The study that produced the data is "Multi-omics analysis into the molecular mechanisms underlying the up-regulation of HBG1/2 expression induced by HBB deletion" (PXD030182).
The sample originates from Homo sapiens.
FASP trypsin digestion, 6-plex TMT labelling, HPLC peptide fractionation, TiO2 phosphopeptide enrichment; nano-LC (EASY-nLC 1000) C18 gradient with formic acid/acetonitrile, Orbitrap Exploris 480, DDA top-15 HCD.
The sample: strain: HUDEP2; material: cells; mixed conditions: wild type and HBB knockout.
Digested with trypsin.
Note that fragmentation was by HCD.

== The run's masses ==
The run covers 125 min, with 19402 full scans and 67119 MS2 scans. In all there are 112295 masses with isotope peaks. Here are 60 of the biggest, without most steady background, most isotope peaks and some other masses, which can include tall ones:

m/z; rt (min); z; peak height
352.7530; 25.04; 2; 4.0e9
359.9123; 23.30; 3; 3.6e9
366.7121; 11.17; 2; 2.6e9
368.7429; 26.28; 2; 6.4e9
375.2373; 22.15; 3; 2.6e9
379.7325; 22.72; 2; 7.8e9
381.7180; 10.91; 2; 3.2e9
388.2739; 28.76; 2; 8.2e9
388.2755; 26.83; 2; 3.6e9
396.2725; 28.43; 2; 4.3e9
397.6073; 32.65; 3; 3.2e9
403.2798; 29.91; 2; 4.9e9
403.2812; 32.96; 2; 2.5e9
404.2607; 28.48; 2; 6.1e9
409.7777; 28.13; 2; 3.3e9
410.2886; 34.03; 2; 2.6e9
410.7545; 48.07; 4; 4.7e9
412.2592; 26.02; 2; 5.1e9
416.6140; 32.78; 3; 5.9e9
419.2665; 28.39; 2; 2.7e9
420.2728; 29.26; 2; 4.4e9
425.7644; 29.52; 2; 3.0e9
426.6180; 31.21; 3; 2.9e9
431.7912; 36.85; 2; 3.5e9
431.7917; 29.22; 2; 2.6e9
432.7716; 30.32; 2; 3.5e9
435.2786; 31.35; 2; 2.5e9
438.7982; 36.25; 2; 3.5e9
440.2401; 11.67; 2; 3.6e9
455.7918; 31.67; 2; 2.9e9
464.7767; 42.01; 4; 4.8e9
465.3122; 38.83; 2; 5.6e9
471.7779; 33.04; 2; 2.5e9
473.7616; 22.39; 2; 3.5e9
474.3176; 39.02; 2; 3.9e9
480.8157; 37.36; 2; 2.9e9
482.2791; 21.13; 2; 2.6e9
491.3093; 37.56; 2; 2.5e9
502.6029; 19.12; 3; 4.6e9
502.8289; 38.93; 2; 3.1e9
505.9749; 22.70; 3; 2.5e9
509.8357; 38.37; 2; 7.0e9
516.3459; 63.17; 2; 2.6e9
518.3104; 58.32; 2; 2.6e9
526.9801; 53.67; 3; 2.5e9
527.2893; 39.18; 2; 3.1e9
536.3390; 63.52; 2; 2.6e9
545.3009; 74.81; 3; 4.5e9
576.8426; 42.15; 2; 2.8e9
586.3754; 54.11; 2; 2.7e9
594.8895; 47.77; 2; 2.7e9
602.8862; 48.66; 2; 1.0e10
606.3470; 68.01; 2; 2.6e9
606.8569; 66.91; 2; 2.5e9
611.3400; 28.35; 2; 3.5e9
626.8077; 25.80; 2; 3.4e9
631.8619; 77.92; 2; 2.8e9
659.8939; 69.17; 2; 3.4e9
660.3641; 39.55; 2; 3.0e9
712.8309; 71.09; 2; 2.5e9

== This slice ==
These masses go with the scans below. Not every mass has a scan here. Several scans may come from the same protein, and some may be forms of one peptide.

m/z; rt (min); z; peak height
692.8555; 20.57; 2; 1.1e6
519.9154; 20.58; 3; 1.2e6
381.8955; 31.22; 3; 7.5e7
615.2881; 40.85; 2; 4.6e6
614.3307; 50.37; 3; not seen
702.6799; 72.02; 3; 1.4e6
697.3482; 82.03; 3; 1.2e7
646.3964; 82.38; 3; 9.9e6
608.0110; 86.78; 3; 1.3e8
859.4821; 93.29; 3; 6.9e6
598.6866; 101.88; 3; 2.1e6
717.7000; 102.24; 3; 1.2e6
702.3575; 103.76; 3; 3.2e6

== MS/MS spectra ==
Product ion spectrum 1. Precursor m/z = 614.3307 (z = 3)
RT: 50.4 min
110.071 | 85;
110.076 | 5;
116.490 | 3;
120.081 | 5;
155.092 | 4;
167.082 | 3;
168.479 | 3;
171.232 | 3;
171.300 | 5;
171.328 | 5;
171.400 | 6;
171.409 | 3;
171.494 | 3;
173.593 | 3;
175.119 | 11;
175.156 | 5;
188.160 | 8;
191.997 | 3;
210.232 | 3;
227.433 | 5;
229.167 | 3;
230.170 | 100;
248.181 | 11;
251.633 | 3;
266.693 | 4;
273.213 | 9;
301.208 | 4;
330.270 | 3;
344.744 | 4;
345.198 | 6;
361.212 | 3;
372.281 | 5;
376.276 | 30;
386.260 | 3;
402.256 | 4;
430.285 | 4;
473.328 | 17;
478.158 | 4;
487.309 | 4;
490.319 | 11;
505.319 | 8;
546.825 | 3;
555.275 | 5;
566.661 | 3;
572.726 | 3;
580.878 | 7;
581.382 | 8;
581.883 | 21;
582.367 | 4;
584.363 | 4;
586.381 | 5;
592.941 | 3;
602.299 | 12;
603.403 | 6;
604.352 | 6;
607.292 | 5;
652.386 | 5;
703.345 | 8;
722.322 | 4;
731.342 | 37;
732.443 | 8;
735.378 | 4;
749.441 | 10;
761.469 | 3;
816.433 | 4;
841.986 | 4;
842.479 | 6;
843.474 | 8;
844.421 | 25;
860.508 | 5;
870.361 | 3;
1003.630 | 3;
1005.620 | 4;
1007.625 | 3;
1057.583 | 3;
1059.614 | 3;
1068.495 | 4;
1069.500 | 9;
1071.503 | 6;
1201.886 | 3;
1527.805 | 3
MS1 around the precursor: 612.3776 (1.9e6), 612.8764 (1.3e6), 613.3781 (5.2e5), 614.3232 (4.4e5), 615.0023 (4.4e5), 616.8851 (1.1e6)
Peak labels: 376.276 (y1); 490.319 (y2); 603.403 (y3); 732.443 (y4); 860.508 (y5); 602.299 (b3); 731.342 (b4); 844.421 (b5); 555.275 (b7(2+)); 586.381 (y3-NH3); 843.474 (y5-NH3); 546.825 (y7-H2O(2+)); 703.345 (a4); 816.433 (a5); 110.071 (Imm-H); 230.170 (intact tag)
Best hit: [TMT6plex]-ENEELHQELNK[TMT6plex]
Assignment confidence: 99%

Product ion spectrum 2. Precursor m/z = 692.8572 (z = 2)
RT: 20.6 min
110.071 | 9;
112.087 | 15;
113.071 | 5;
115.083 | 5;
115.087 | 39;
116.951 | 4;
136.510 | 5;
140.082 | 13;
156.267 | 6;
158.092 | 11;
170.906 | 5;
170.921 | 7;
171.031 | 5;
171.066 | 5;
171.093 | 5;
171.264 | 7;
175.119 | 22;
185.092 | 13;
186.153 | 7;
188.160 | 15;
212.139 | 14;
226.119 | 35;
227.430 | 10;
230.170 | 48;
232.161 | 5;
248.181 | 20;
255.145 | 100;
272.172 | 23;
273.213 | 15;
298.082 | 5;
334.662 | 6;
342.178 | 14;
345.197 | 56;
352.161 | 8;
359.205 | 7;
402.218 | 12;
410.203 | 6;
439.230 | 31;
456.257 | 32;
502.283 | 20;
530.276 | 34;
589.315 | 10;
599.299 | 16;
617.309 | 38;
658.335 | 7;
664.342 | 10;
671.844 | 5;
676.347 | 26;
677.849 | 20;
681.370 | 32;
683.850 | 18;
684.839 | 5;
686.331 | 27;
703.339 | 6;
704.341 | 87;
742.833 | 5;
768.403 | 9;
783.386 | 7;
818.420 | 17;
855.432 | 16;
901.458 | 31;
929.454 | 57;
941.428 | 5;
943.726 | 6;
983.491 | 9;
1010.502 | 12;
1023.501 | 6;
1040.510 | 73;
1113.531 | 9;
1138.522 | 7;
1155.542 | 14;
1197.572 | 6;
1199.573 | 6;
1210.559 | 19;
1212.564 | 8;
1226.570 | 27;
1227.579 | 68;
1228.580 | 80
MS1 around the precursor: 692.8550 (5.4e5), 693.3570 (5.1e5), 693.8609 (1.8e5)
Peak labels: 175.119 (y1); 272.172 (y2); 359.205 (y3); 456.257 (y4); 681.370 (y6); 768.403 (y7); 855.432 (y8); 983.491 (y9); 1040.510 (y10); 345.197 (b1); 402.218 (b2); 530.276 (b3); 617.309 (b4); 704.341 (b5); 929.454 (b7); 1113.531 (b9); 158.092 (y1-NH3); 255.145 (y2-NH3); 342.178 (y3-NH3); 439.230 (y4-NH3); 664.342 (y6-NH3); 599.299 (b4-H2O); 686.331 (b5-H2O); 783.386 (b6-H2O); 502.283 (a3); 589.315 (a4); 676.347 (a5); 901.458 (a7); 683.850 (precursor-H2O(2+)); 185.092 (int. SP); 226.119 (int. PQ); 410.203 (int. SPQP); 112.087 (Imm-R-NH3); 230.170 (intact tag)
Best hit: [TMT6plex]-DGQSSPQPSPR
Assignment confidence: 99%

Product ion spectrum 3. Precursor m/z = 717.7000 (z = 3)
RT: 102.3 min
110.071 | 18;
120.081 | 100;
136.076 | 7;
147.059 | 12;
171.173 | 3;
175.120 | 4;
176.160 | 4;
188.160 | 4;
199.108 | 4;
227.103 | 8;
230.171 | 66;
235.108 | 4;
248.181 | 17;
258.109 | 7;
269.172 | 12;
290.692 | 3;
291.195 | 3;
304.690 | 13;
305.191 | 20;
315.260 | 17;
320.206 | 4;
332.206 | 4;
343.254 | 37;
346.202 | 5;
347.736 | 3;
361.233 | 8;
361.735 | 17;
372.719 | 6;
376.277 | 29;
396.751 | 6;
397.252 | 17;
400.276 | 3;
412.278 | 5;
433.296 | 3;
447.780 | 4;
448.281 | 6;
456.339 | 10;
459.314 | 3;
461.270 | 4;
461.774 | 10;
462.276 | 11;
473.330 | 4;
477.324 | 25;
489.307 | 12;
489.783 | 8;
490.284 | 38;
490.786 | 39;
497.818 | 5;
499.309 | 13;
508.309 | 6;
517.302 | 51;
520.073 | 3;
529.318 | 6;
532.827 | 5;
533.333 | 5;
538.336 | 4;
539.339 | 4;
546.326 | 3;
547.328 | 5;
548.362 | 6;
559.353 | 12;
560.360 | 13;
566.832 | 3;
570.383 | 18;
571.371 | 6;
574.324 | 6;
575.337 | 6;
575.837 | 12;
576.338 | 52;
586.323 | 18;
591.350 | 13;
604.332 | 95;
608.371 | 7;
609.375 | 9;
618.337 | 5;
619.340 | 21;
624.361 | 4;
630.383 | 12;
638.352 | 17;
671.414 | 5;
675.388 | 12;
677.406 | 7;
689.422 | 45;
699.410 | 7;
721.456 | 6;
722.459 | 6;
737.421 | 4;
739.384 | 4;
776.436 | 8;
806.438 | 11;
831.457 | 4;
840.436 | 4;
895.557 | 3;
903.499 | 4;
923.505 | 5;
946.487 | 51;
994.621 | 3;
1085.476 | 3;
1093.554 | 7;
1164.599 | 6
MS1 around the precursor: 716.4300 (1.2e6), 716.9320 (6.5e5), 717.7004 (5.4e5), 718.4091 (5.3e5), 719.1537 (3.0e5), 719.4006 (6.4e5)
Peak labels: 376.277 (y1); 477.324 (y2); 624.361 (y3); 739.384 (y4); 840.436 (y5); 343.254 (b1); 456.339 (b2); 570.383 (b3); 831.457 (b5); 946.487 (b6); 1093.554 (b7); 1164.599 (b8); 459.314 (y2-H2O); 560.360 (y3-CH4SO); 675.388 (y4-CH4SO); 776.436 (y5-CH4SO); 923.505 (y6-CH4SO); 315.260 (a1); 120.081 (Imm-F); 230.171 (intact tag)
Best hit: [+229.1629]-LLNC[+71.0371]SDFAFTDM[+15.9949]TK[+229.1629]
Assignment confidence: 90%

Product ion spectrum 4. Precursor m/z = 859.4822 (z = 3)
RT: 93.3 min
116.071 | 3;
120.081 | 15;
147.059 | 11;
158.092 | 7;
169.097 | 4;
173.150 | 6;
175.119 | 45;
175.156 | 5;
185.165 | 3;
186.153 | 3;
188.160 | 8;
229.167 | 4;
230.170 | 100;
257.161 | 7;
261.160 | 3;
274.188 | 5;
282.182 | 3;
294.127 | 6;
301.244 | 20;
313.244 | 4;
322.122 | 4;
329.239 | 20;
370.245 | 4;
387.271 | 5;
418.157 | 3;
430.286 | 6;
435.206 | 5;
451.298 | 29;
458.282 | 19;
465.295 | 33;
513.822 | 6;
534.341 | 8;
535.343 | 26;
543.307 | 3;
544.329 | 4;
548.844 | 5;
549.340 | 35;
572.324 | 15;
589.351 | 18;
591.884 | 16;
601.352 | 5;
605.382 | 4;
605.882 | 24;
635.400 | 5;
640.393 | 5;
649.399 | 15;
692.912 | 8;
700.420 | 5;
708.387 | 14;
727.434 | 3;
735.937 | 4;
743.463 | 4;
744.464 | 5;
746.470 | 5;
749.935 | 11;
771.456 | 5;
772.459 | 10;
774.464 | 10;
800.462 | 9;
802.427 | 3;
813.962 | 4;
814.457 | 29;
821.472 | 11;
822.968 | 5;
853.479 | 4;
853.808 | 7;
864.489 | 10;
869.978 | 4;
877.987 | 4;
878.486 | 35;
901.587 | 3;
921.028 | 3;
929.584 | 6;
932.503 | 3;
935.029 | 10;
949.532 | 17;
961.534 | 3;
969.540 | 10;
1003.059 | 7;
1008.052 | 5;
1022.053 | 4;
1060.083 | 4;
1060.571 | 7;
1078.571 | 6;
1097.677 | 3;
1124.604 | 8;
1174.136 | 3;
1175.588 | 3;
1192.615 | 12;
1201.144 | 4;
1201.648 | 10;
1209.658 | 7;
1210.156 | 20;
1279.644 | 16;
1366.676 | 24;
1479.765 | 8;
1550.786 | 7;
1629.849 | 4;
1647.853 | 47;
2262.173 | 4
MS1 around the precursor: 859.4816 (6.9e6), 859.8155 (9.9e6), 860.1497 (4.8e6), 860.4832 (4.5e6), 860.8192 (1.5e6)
Peak labels: 175.119 (y1); 274.188 (y2); 387.271 (y3); 534.341 (y4); 708.387 (y5); 821.472 (y6); 949.532 (y7); 1078.571 (y8); 1192.615 (y9); 1279.644 (y10); 1366.676 (y11); 1479.765 (y12); 1647.853 (y14); 1003.059 (y15(2+)); 1060.083 (y16(2+)); 1124.604 (y17(2+)); 329.239 (b1); 458.282 (b2); 572.324 (b3); 929.584 (b4); 465.295 (b4(2+)); 513.822 (b5(2+)); 1097.677 (b6); 549.340 (b6(2+)); 605.882 (b7(2+)); 649.399 (b8(2+)); 692.912 (b9(2+)); 749.935 (b10(2+)); 814.457 (b11(2+)); 878.486 (b12(2+)); 935.029 (b13(2+)); 1022.053 (b14(2+)); 158.092 (y1-NH3); 257.161 (y2-NH3); 370.245 (y3-NH3); 932.503 (y7-NH3); 1060.571 (y8-H2O); 1175.588 (y9-NH3); 1629.849 (y14-H2O); 640.393 (b8-H2O(2+)); 869.978 (b12-NH3(2+)); 301.244 (a1); 430.286 (a2); 544.329 (a3); 901.587 (a4); 853.479 (precursor-H2O(3+)); 853.808 (precursor-NH3(3+)); 169.097 (int. PA); 261.160 (int. FL); 282.182 (int. PAL); 294.127 (int. C[+71.0371]F-CO); 322.122 (int. C[+71.0371]F); 418.157 (int. SSNE); 435.206 (int. LC[+71.0371]F); 601.352 (int. ENK[+229.1629]); 120.081 (Imm-F); 230.170 (intact tag)
Best hit: [+229.1629]-VENK[+229.1629]PALSSNEQLC[+71.0371]FLVR
Assignment confidence: 90%

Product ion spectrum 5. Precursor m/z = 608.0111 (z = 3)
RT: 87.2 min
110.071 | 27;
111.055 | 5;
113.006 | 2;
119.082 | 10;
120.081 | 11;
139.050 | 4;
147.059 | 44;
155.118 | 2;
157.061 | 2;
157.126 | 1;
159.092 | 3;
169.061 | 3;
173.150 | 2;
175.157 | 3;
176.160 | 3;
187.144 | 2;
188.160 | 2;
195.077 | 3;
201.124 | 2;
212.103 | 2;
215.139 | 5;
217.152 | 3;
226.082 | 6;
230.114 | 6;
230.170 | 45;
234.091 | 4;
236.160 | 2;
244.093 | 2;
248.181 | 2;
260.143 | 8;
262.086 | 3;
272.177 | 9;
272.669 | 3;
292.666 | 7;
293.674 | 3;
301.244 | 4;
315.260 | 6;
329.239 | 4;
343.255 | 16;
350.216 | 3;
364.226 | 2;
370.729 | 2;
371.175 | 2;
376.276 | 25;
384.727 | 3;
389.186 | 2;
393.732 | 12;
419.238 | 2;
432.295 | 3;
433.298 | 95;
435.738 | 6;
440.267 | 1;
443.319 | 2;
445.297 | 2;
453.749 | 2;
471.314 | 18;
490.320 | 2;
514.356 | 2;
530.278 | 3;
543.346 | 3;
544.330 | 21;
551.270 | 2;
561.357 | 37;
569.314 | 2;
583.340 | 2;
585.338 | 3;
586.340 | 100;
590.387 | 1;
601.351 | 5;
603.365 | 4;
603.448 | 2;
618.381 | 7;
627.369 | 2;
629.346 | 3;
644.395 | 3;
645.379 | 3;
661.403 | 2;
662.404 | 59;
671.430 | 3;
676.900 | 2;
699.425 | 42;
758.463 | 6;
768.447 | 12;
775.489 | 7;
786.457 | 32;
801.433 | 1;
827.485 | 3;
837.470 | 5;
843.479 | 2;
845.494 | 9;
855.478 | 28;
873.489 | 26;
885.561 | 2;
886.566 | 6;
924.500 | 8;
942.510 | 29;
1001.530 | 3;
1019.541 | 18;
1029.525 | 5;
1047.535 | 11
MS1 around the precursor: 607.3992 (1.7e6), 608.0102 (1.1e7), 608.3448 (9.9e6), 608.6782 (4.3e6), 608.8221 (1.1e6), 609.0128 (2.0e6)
Peak labels: 376.276 (y1); 433.298 (y2); 217.152 (y2(2+)); 561.357 (y3); 662.404 (y4); 775.489 (y5); 343.255 (b1); 471.314 (b2); 586.340 (b3); 699.425 (b4); 786.457 (b5); 873.489 (b6); 1047.535 (b7); 543.346 (y3-H2O); 544.330 (y3-NH3); 272.669 (y3-NH3(2+)); 644.395 (y4-H2O); 645.379 (y4-NH3); 758.463 (y5-NH3); 1019.541 (y7-NH3); 569.314 (b3-NH3); 768.447 (b5-H2O); 855.478 (b6-H2O); 1029.525 (b7-H2O); 315.260 (a1); 443.319 (a2); 671.430 (a4); 845.494 (a6); 187.144 (int. IT-CO); 201.124 (int. LS); 212.103 (int. TQ-H2O); 215.139 (int. IT); 230.114 (int. TQ); 234.091 (int. SC[+71.0371]-CO); 244.093 (int. QD); 262.086 (int. SC[+71.0371]); 371.175 (int. C[+71.0371]IT-H2O); 389.186 (int. C[+71.0371]IT); 230.170 (intact tag)
Best hit: [+229.1629]-LQDLSSC[+71.0371]ITQGK[+229.1629]
Assignment confidence: 90%

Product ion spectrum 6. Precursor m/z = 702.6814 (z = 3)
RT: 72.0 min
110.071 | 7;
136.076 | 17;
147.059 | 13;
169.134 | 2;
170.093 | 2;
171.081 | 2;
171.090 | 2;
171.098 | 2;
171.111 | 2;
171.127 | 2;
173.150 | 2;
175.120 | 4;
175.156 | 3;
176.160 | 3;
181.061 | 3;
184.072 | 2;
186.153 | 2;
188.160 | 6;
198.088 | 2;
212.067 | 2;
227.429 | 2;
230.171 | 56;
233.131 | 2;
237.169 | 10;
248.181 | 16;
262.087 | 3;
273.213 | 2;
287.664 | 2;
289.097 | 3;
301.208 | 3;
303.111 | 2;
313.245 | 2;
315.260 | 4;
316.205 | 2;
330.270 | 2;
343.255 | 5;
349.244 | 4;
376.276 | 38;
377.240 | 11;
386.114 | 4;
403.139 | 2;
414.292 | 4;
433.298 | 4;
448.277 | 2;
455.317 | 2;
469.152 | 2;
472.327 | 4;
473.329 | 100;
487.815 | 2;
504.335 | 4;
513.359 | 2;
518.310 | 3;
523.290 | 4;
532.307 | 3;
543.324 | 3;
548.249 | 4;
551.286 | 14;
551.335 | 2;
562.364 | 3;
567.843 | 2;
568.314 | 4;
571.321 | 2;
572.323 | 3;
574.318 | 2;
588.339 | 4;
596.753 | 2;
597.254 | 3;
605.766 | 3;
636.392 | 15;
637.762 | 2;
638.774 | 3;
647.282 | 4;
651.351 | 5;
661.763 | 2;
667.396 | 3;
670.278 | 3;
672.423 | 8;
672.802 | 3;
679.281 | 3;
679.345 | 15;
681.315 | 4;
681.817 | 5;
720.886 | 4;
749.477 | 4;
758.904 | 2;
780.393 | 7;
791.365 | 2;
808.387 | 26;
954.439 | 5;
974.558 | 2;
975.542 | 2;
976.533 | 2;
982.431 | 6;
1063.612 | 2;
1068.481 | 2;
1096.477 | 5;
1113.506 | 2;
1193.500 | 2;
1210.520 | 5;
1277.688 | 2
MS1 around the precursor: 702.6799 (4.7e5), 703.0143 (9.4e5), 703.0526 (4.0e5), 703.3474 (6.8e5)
Peak labels: 376.276 (y1); 473.329 (y2); 237.169 (y2(2+)); 636.392 (y3); 749.477 (y4); 377.240 (b1); 551.286 (b2); 679.345 (b3); 808.387 (b4); 982.431 (b5); 1096.477 (b6); 1210.520 (b7); 455.317 (y2-H2O); 791.365 (b4-NH3); 1193.500 (b7-NH3); 349.244 (a1); 523.290 (a2); 651.351 (a3); 780.393 (a4); 954.439 (a5); 1068.481 (a6); 262.087 (int. NM[+15.9949]); 289.097 (int. C[+71.0371]N); 303.111 (int. C[+71.0371]Q); 403.139 (int. C[+71.0371]NN); 136.076 (Imm-Y); 230.171 (intact tag)
Best hit: [+229.1629]-FC[+71.0371]QEC[+71.0371]NNM[+15.9949]LYPK[+229.1629]
Assignment confidence: 90%

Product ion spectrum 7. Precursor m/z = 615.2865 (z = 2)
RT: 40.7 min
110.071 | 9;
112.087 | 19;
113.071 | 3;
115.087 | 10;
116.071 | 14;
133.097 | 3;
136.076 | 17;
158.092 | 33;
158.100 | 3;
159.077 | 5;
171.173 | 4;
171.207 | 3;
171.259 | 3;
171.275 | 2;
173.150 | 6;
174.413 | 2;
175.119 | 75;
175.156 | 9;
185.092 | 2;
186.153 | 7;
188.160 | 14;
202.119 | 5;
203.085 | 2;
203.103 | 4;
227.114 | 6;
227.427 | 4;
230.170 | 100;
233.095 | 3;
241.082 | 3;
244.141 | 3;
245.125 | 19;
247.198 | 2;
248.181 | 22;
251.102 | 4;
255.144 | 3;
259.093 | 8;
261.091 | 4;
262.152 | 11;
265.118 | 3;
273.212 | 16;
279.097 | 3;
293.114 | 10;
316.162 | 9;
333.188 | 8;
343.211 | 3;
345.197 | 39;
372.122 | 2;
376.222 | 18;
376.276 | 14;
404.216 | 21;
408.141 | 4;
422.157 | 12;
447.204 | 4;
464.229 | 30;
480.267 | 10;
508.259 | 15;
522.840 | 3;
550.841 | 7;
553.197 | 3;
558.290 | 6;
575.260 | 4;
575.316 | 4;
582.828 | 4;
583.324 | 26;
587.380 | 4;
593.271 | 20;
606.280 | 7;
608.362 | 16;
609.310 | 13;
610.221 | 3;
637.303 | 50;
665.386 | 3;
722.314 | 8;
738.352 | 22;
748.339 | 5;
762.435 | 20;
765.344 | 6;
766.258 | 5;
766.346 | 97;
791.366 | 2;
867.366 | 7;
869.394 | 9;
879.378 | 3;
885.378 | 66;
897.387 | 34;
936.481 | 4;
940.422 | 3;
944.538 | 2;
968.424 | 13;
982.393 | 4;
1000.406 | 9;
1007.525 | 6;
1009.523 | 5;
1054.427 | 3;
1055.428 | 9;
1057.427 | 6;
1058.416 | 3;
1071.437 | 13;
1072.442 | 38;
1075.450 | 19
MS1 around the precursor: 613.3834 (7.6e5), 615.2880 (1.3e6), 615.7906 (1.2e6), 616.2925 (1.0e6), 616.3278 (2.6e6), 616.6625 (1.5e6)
Peak labels: 175.119 (y1); 262.152 (y2); 333.188 (y3); 464.229 (y4); 593.271 (y5); 722.314 (y6); 885.378 (y7); 345.197 (b1); 508.259 (b2); 637.303 (b3); 766.346 (b4); 897.387 (b5); 968.424 (b6); 158.092 (y1-NH3); 244.141 (y2-H2O); 245.125 (y2-NH3); 316.162 (y3-NH3); 447.204 (y4-NH3); 575.260 (y5-H2O); 867.366 (y7-H2O); 748.339 (b4-H2O); 879.378 (b5-H2O); 480.267 (a2); 609.310 (a3); 738.352 (a4); 869.394 (a5); 940.422 (a6); 606.280 (precursor-H2O(2+)); 159.077 (int. AS); 203.085 (int. MA); 233.095 (int. EM-CO); 241.082 (int. EE-H2O); 259.093 (int. EE); 261.091 (int. EM); 265.118 (int. YE-CO); 293.114 (int. YE); 422.157 (int. YEE); 553.197 (int. YEEM); 112.087 (Imm-R-NH3); 136.076 (Imm-Y); 230.170 (intact tag)
Best hit: [TMT6plex]-DYEEMASR
Assignment confidence: 99%

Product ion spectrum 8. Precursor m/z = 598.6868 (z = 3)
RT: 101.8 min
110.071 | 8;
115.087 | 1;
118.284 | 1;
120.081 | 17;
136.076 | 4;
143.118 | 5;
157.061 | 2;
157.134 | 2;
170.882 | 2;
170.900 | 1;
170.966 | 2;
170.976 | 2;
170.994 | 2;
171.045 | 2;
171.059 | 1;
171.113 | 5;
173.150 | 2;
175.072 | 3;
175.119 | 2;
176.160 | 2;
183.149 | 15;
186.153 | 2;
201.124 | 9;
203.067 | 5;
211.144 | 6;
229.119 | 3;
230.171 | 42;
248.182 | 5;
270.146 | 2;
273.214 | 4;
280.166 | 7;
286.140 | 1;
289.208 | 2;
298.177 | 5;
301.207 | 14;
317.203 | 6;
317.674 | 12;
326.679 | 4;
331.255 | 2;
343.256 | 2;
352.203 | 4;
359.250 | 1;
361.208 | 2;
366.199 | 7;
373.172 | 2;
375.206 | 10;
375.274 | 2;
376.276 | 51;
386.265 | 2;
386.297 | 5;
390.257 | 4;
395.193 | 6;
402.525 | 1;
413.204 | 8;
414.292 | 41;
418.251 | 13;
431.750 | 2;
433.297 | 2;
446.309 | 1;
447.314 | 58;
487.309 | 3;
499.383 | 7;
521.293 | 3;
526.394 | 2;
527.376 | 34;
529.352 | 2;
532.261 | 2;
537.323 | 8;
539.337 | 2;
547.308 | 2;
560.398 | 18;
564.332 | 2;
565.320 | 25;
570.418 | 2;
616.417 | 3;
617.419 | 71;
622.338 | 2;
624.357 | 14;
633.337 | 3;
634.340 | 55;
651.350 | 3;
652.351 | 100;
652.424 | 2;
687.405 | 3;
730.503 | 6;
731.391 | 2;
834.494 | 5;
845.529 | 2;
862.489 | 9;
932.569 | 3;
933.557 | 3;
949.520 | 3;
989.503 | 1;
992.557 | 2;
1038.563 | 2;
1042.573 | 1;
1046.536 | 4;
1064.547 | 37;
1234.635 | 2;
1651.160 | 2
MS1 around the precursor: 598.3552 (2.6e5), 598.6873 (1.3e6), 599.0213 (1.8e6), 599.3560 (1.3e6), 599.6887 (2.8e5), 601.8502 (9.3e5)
Peak labels: 376.276 (y1); 447.314 (y2); 560.398 (y3); 617.419 (y4); 730.503 (y5); 845.529 (y6); 932.569 (y7); 317.203 (b1); 418.251 (b2); 565.320 (b3); 652.351 (b4); 862.489 (b6); 949.520 (b7); 1064.547 (b8); 359.250 (y1-NH3); 547.308 (b3-H2O); 634.340 (b4-H2O); 731.391 (b5-H2O); 1046.536 (b8-H2O); 289.208 (a1); 390.257 (a2); 537.323 (a3); 624.357 (a4); 834.494 (a6); 143.118 (int. IG-CO); 171.113 (int. IG); 175.072 (int. SD-CO); 183.149 (int. PI-CO); 201.124 (int. IS); 203.067 (int. SD); 211.144 (int. PI); 229.119 (int. DI); 280.166 (int. SPI-H2O); 286.140 (int. DIG); 298.177 (int. SPI); 373.172 (int. SDIG); 413.204 (int. PISD); 120.081 (Imm-F); 230.171 (intact tag)
Best hit: [TMT6plex]-STFSPISDIGLAK[TMT6plex]
Assignment confidence: 99%

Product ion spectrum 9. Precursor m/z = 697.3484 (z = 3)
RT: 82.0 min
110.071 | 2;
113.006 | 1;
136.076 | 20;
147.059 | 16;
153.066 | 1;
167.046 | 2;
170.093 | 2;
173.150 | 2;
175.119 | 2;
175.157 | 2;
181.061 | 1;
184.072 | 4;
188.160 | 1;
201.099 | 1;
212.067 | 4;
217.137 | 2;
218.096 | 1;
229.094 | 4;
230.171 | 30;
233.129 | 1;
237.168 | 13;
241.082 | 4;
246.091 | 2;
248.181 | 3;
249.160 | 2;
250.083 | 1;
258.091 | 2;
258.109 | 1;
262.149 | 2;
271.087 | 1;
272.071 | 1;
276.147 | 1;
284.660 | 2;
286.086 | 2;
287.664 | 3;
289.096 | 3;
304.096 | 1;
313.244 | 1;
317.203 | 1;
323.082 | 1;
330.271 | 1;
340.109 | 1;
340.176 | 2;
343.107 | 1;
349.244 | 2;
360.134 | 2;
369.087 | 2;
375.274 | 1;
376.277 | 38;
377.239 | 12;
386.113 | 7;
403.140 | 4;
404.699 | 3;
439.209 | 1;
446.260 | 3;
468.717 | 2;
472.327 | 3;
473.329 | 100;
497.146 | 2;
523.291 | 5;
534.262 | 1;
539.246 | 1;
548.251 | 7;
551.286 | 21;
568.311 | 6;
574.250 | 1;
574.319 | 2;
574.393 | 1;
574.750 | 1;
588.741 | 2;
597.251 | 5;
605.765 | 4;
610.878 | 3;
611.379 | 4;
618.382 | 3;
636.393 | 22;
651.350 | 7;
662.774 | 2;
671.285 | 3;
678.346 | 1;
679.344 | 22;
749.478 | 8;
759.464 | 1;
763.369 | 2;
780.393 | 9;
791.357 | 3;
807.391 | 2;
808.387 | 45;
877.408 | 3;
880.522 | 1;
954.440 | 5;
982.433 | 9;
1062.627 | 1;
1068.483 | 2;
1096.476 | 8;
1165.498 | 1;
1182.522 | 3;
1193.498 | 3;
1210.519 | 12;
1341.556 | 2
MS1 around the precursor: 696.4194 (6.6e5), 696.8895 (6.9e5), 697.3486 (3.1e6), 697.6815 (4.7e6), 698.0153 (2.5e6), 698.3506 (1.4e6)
Against scan 6, this peptide measures about 16.00 Da lighter. The peaks in common include scan 6's b5, b6, b7, y1, y2, y2(2+), y3 and y4.
Peak labels: 376.277 (y1); 473.329 (y2); 237.168 (y2(2+)); 636.393 (y3); 749.478 (y4); 880.522 (y5); 377.239 (b1); 551.286 (b2); 679.344 (b3); 808.387 (b4); 982.433 (b5); 1096.476 (b6); 1210.519 (b7); 1341.556 (b8); 618.382 (y3-H2O); 791.357 (b4-NH3); 1193.498 (b7-NH3); 349.244 (a1); 523.291 (a2); 651.350 (a3); 780.393 (a4); 954.440 (a5); 1068.483 (a6); 1182.522 (a7); 201.099 (int. NN-CO); 218.096 (int. NM-CO); 229.094 (int. NN); 246.091 (int. NM); 258.109 (int. QE); 286.086 (int. EC[+71.0371]-H2O); 289.096 (int. C[+71.0371]N); 304.096 (int. EC[+71.0371]); 360.134 (int. NNM); 403.140 (int. C[+71.0371]NN); 136.076 (Imm-Y); 230.171 (intact tag)
Best hit: [+229.1629]-FC[+71.0371]QEC[+71.0371]NNMLYPK[+229.1629]
Assignment confidence: 90%

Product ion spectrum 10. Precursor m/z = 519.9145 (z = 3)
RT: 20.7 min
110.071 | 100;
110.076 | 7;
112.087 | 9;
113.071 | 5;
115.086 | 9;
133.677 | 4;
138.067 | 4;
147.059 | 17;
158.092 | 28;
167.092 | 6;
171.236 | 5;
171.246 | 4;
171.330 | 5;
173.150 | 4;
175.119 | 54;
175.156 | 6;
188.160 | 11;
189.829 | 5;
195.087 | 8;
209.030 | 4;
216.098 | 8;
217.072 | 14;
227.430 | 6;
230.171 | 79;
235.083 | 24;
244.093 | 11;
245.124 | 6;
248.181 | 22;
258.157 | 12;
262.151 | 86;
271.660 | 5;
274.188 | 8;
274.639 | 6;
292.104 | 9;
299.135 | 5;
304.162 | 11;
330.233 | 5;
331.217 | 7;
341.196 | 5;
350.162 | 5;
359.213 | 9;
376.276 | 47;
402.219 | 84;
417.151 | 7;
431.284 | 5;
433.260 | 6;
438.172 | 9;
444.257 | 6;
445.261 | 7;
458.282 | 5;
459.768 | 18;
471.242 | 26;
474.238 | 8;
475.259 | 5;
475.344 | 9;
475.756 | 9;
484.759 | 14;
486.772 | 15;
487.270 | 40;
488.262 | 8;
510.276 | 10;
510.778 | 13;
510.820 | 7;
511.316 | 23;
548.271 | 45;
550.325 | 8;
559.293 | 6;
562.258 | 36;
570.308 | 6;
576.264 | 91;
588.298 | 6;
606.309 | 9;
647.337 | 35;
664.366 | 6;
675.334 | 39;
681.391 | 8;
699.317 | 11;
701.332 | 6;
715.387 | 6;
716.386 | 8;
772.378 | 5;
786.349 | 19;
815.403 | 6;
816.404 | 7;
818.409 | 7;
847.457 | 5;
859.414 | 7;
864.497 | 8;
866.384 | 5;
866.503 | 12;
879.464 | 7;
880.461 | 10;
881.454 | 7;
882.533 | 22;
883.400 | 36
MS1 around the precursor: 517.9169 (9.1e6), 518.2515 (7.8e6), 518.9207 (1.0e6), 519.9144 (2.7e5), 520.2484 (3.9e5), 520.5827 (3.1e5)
Peak labels: 175.119 (y1); 262.151 (y2); 562.258 (y5); 699.317 (y6); 350.162 (y6(2+)); 786.349 (y7); 883.400 (y8); 402.219 (b2); 576.264 (b3); 675.334 (b4); 859.414 (b6); 158.092 (y1-NH3); 245.124 (y2-NH3); 548.271 (a3); 647.337 (a4); 167.092 (int. HG-CO); 195.087 (int. HG); 216.098 (int. QD-CO); 244.093 (int. QD); 438.172 (int. HGQD); 110.071 (Imm-H); 112.087 (Imm-R-NH3); 230.171 (intact tag)
Best hit: [+229.1629]-GDC[+71.0371]VPSHGQDSR
Assignment confidence: 90%

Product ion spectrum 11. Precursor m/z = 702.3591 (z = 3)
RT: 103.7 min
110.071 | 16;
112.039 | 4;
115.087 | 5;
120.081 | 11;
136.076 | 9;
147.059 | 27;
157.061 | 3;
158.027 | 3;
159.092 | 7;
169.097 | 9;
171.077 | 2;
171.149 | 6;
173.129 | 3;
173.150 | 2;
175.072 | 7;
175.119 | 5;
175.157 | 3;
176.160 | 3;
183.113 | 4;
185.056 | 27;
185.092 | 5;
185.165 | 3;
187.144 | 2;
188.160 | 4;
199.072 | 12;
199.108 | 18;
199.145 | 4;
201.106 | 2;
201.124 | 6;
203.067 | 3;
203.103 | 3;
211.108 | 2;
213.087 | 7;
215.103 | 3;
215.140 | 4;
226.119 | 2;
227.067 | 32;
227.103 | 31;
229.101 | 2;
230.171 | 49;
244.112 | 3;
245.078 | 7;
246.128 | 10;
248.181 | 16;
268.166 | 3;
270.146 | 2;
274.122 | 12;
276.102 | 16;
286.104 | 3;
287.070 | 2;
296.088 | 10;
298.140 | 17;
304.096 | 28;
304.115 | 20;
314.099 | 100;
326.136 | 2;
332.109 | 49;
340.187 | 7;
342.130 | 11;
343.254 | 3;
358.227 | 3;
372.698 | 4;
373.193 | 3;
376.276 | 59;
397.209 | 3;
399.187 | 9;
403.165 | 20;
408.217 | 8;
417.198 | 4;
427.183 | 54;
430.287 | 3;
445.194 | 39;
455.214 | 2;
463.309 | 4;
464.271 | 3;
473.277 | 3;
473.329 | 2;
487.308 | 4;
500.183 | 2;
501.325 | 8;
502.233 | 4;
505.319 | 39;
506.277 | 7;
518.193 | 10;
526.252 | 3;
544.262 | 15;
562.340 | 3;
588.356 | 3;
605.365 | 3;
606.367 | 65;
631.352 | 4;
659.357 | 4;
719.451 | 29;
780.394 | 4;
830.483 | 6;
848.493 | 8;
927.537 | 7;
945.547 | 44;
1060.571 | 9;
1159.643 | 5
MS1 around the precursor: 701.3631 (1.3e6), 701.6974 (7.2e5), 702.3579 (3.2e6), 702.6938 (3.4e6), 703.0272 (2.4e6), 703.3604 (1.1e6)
Peak labels: 376.276 (y1); 505.319 (y2); 606.367 (y3); 719.451 (y4); 848.493 (y5); 945.547 (y6); 473.277 (y6(2+)); 1060.571 (y7); 1159.643 (y8); 245.078 (b2); 332.109 (b3); 445.194 (b4); 544.262 (b5); 487.308 (y2-H2O); 588.356 (y3-H2O); 830.483 (y5-H2O); 927.537 (y6-H2O); 464.271 (y6-H2O(2+)); 227.067 (b2-H2O); 314.099 (b3-H2O); 427.183 (b4-H2O); 526.252 (b5-H2O); 304.115 (a3); 417.198 (a4); 171.149 (int. VV-CO); 173.129 (int. SL-CO); 175.072 (int. DS-CO); 183.113 (int. SL-H2O); 185.056 (int. DS-H2O); 185.092 (int. DP-CO); 187.144 (int. LT-CO); 199.108 (int. PE-CO); 199.145 (int. VV); 201.124 (int. SL); 203.067 (int. DS); 213.087 (int. DP); 215.103 (int. VD); 215.140 (int. LT); 227.103 (int. PE); 246.128 (int. VC[+71.0371]-CO); 274.122 (int. VC[+71.0371]); 276.102 (int. C[+71.0371]E-CO); 304.096 (int. C[+71.0371]E); 340.187 (int. PEL); 342.130 (int. DPE); 373.193 (int. VVC[+71.0371]); 403.165 (int. VC[+71.0371]E); 455.214 (int. DPEL); 502.233 (int. VVC[+71.0371]E); 518.193 (int. C[+71.0371]EVD); 230.171 (intact tag)
Best hit: [+42.0106]-SDSLVVC[+71.0371]EVDPELTEK[+229.1629]
Assignment confidence: 90%

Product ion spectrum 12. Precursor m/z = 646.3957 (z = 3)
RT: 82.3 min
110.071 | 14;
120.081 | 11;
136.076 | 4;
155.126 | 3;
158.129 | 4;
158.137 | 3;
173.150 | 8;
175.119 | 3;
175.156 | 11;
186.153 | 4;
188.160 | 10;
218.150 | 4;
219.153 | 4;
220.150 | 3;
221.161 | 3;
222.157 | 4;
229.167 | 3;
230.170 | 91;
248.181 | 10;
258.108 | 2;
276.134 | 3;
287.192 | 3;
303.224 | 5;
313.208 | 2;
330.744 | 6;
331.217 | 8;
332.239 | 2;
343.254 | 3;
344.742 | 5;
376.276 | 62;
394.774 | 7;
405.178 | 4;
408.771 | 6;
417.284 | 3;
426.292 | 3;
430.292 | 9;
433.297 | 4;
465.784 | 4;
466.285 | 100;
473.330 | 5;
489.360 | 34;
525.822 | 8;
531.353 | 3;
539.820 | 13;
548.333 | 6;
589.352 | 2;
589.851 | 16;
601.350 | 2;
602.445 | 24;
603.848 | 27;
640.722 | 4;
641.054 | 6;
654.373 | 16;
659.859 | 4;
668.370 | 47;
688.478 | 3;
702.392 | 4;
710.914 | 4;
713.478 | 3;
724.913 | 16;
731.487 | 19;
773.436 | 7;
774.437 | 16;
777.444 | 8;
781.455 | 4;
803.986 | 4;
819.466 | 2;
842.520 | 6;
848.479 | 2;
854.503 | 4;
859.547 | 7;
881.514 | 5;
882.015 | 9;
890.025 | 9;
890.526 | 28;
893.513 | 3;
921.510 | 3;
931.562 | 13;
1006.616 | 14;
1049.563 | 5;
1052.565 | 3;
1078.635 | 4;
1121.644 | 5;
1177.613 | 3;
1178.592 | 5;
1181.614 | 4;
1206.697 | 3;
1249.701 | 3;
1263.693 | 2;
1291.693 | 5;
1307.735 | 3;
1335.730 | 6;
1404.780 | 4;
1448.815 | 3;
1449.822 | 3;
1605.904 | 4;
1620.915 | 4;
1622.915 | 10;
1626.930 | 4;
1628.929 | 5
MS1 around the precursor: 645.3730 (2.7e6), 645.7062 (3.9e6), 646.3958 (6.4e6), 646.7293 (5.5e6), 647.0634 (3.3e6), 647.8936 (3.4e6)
Peak labels: 376.276 (y1); 489.360 (y2); 602.445 (y3); 731.487 (y4); 859.547 (y5); 1006.616 (y6); 1121.644 (y7); 1249.701 (y8); 803.986 (y9(2+)); 331.217 (b1); 688.478 (b2); 344.742 (b2(2+)); 408.771 (b3(2+)); 931.562 (b4); 466.285 (b4(2+)); 1078.635 (b5); 539.820 (b5(2+)); 1206.697 (b6); 603.848 (b6(2+)); 1335.730 (b7); 668.370 (b7(2+)); 1448.815 (b8); 724.913 (b8(2+)); 781.455 (b9(2+)); 713.478 (y4-H2O); 842.520 (y5-NH3); 659.859 (b7-NH3(2+)); 303.224 (a1); 1307.735 (a7); 640.722 (precursor-NH3(3+)); 258.108 (int. QE); 276.134 (int. FQ); 405.178 (int. FQE); 601.350 (int. K[TMT6plex]QD); 120.081 (Imm-F); 230.170 (intact tag); 641.054 (precursor-NH3(3+) iso1); 1449.822 (b8 iso1)
Best hit: [TMT6plex]-TK[TMT6plex]QDFQELIK[TMT6plex]
Assignment confidence: 99%

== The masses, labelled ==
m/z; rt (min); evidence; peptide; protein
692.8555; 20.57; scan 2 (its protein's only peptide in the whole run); [TMT6plex]-DGQSSPQPSPR; CARMIL1 (rests on one peptide)
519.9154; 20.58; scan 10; [+229.1629]-GDC[+71.0371]VPSHGQDSR; DOT1L
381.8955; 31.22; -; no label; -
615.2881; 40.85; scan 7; [TMT6plex]-DYEEMASR; PML
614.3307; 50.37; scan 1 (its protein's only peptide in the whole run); [TMT6plex]-ENEELHQELNK[TMT6plex]; CEP89 (rests on one peptide)
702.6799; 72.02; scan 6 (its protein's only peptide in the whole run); [+229.1629]-FC[+71.0371]QEC[+71.0371]NNM[+15.9949]LYPK[+229.1629]; POLR2I (rests on one peptide)
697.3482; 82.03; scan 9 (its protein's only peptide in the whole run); [+229.1629]-FC[+71.0371]QEC[+71.0371]NNMLYPK[+229.1629]; POLR2I (rests on one peptide)
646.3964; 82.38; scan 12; [TMT6plex]-TK[TMT6plex]QDFQELIK[TMT6plex]; VPS33B
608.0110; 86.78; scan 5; [+229.1629]-LQDLSSC[+71.0371]ITQGK[+229.1629]; PML
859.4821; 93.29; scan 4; [+229.1629]-VENK[+229.1629]PALSSNEQLC[+71.0371]FLVR; VPS33B
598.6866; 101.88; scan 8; [TMT6plex]-STFSPISDIGLAK[TMT6plex]; DOT1L
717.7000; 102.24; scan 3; [+229.1629]-LLNC[+71.0371]SDFAFTDM[+15.9949]TK[+229.1629]; VPS33B
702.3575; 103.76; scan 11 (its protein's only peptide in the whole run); [+42.0106]-SDSLVVC[+71.0371]EVDPELTEK[+229.1629]; GMFG (rests on one peptide)

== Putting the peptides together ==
- Scans 3, 4 and 12: 3 peptides of Vacuolar protein sorting-associated protein 33B (VPS33B, Q9H267). These scans cover residues 69-86, 356-365 and 543-556 of its 617 residues.
- Scans 5 and 7: 2 peptides of Protein PML (PML, P29590). These scans cover residues 308-315 and 383-394 of its 882 residues.
- Scans 8 and 10: 2 peptides of Histone-lysine N-methyltransferase, H3 lysine-79 specific (DOT1L, Q8TEK3). These scans cover residues 1073-1084 and 1243-1255 of its 1537 residues.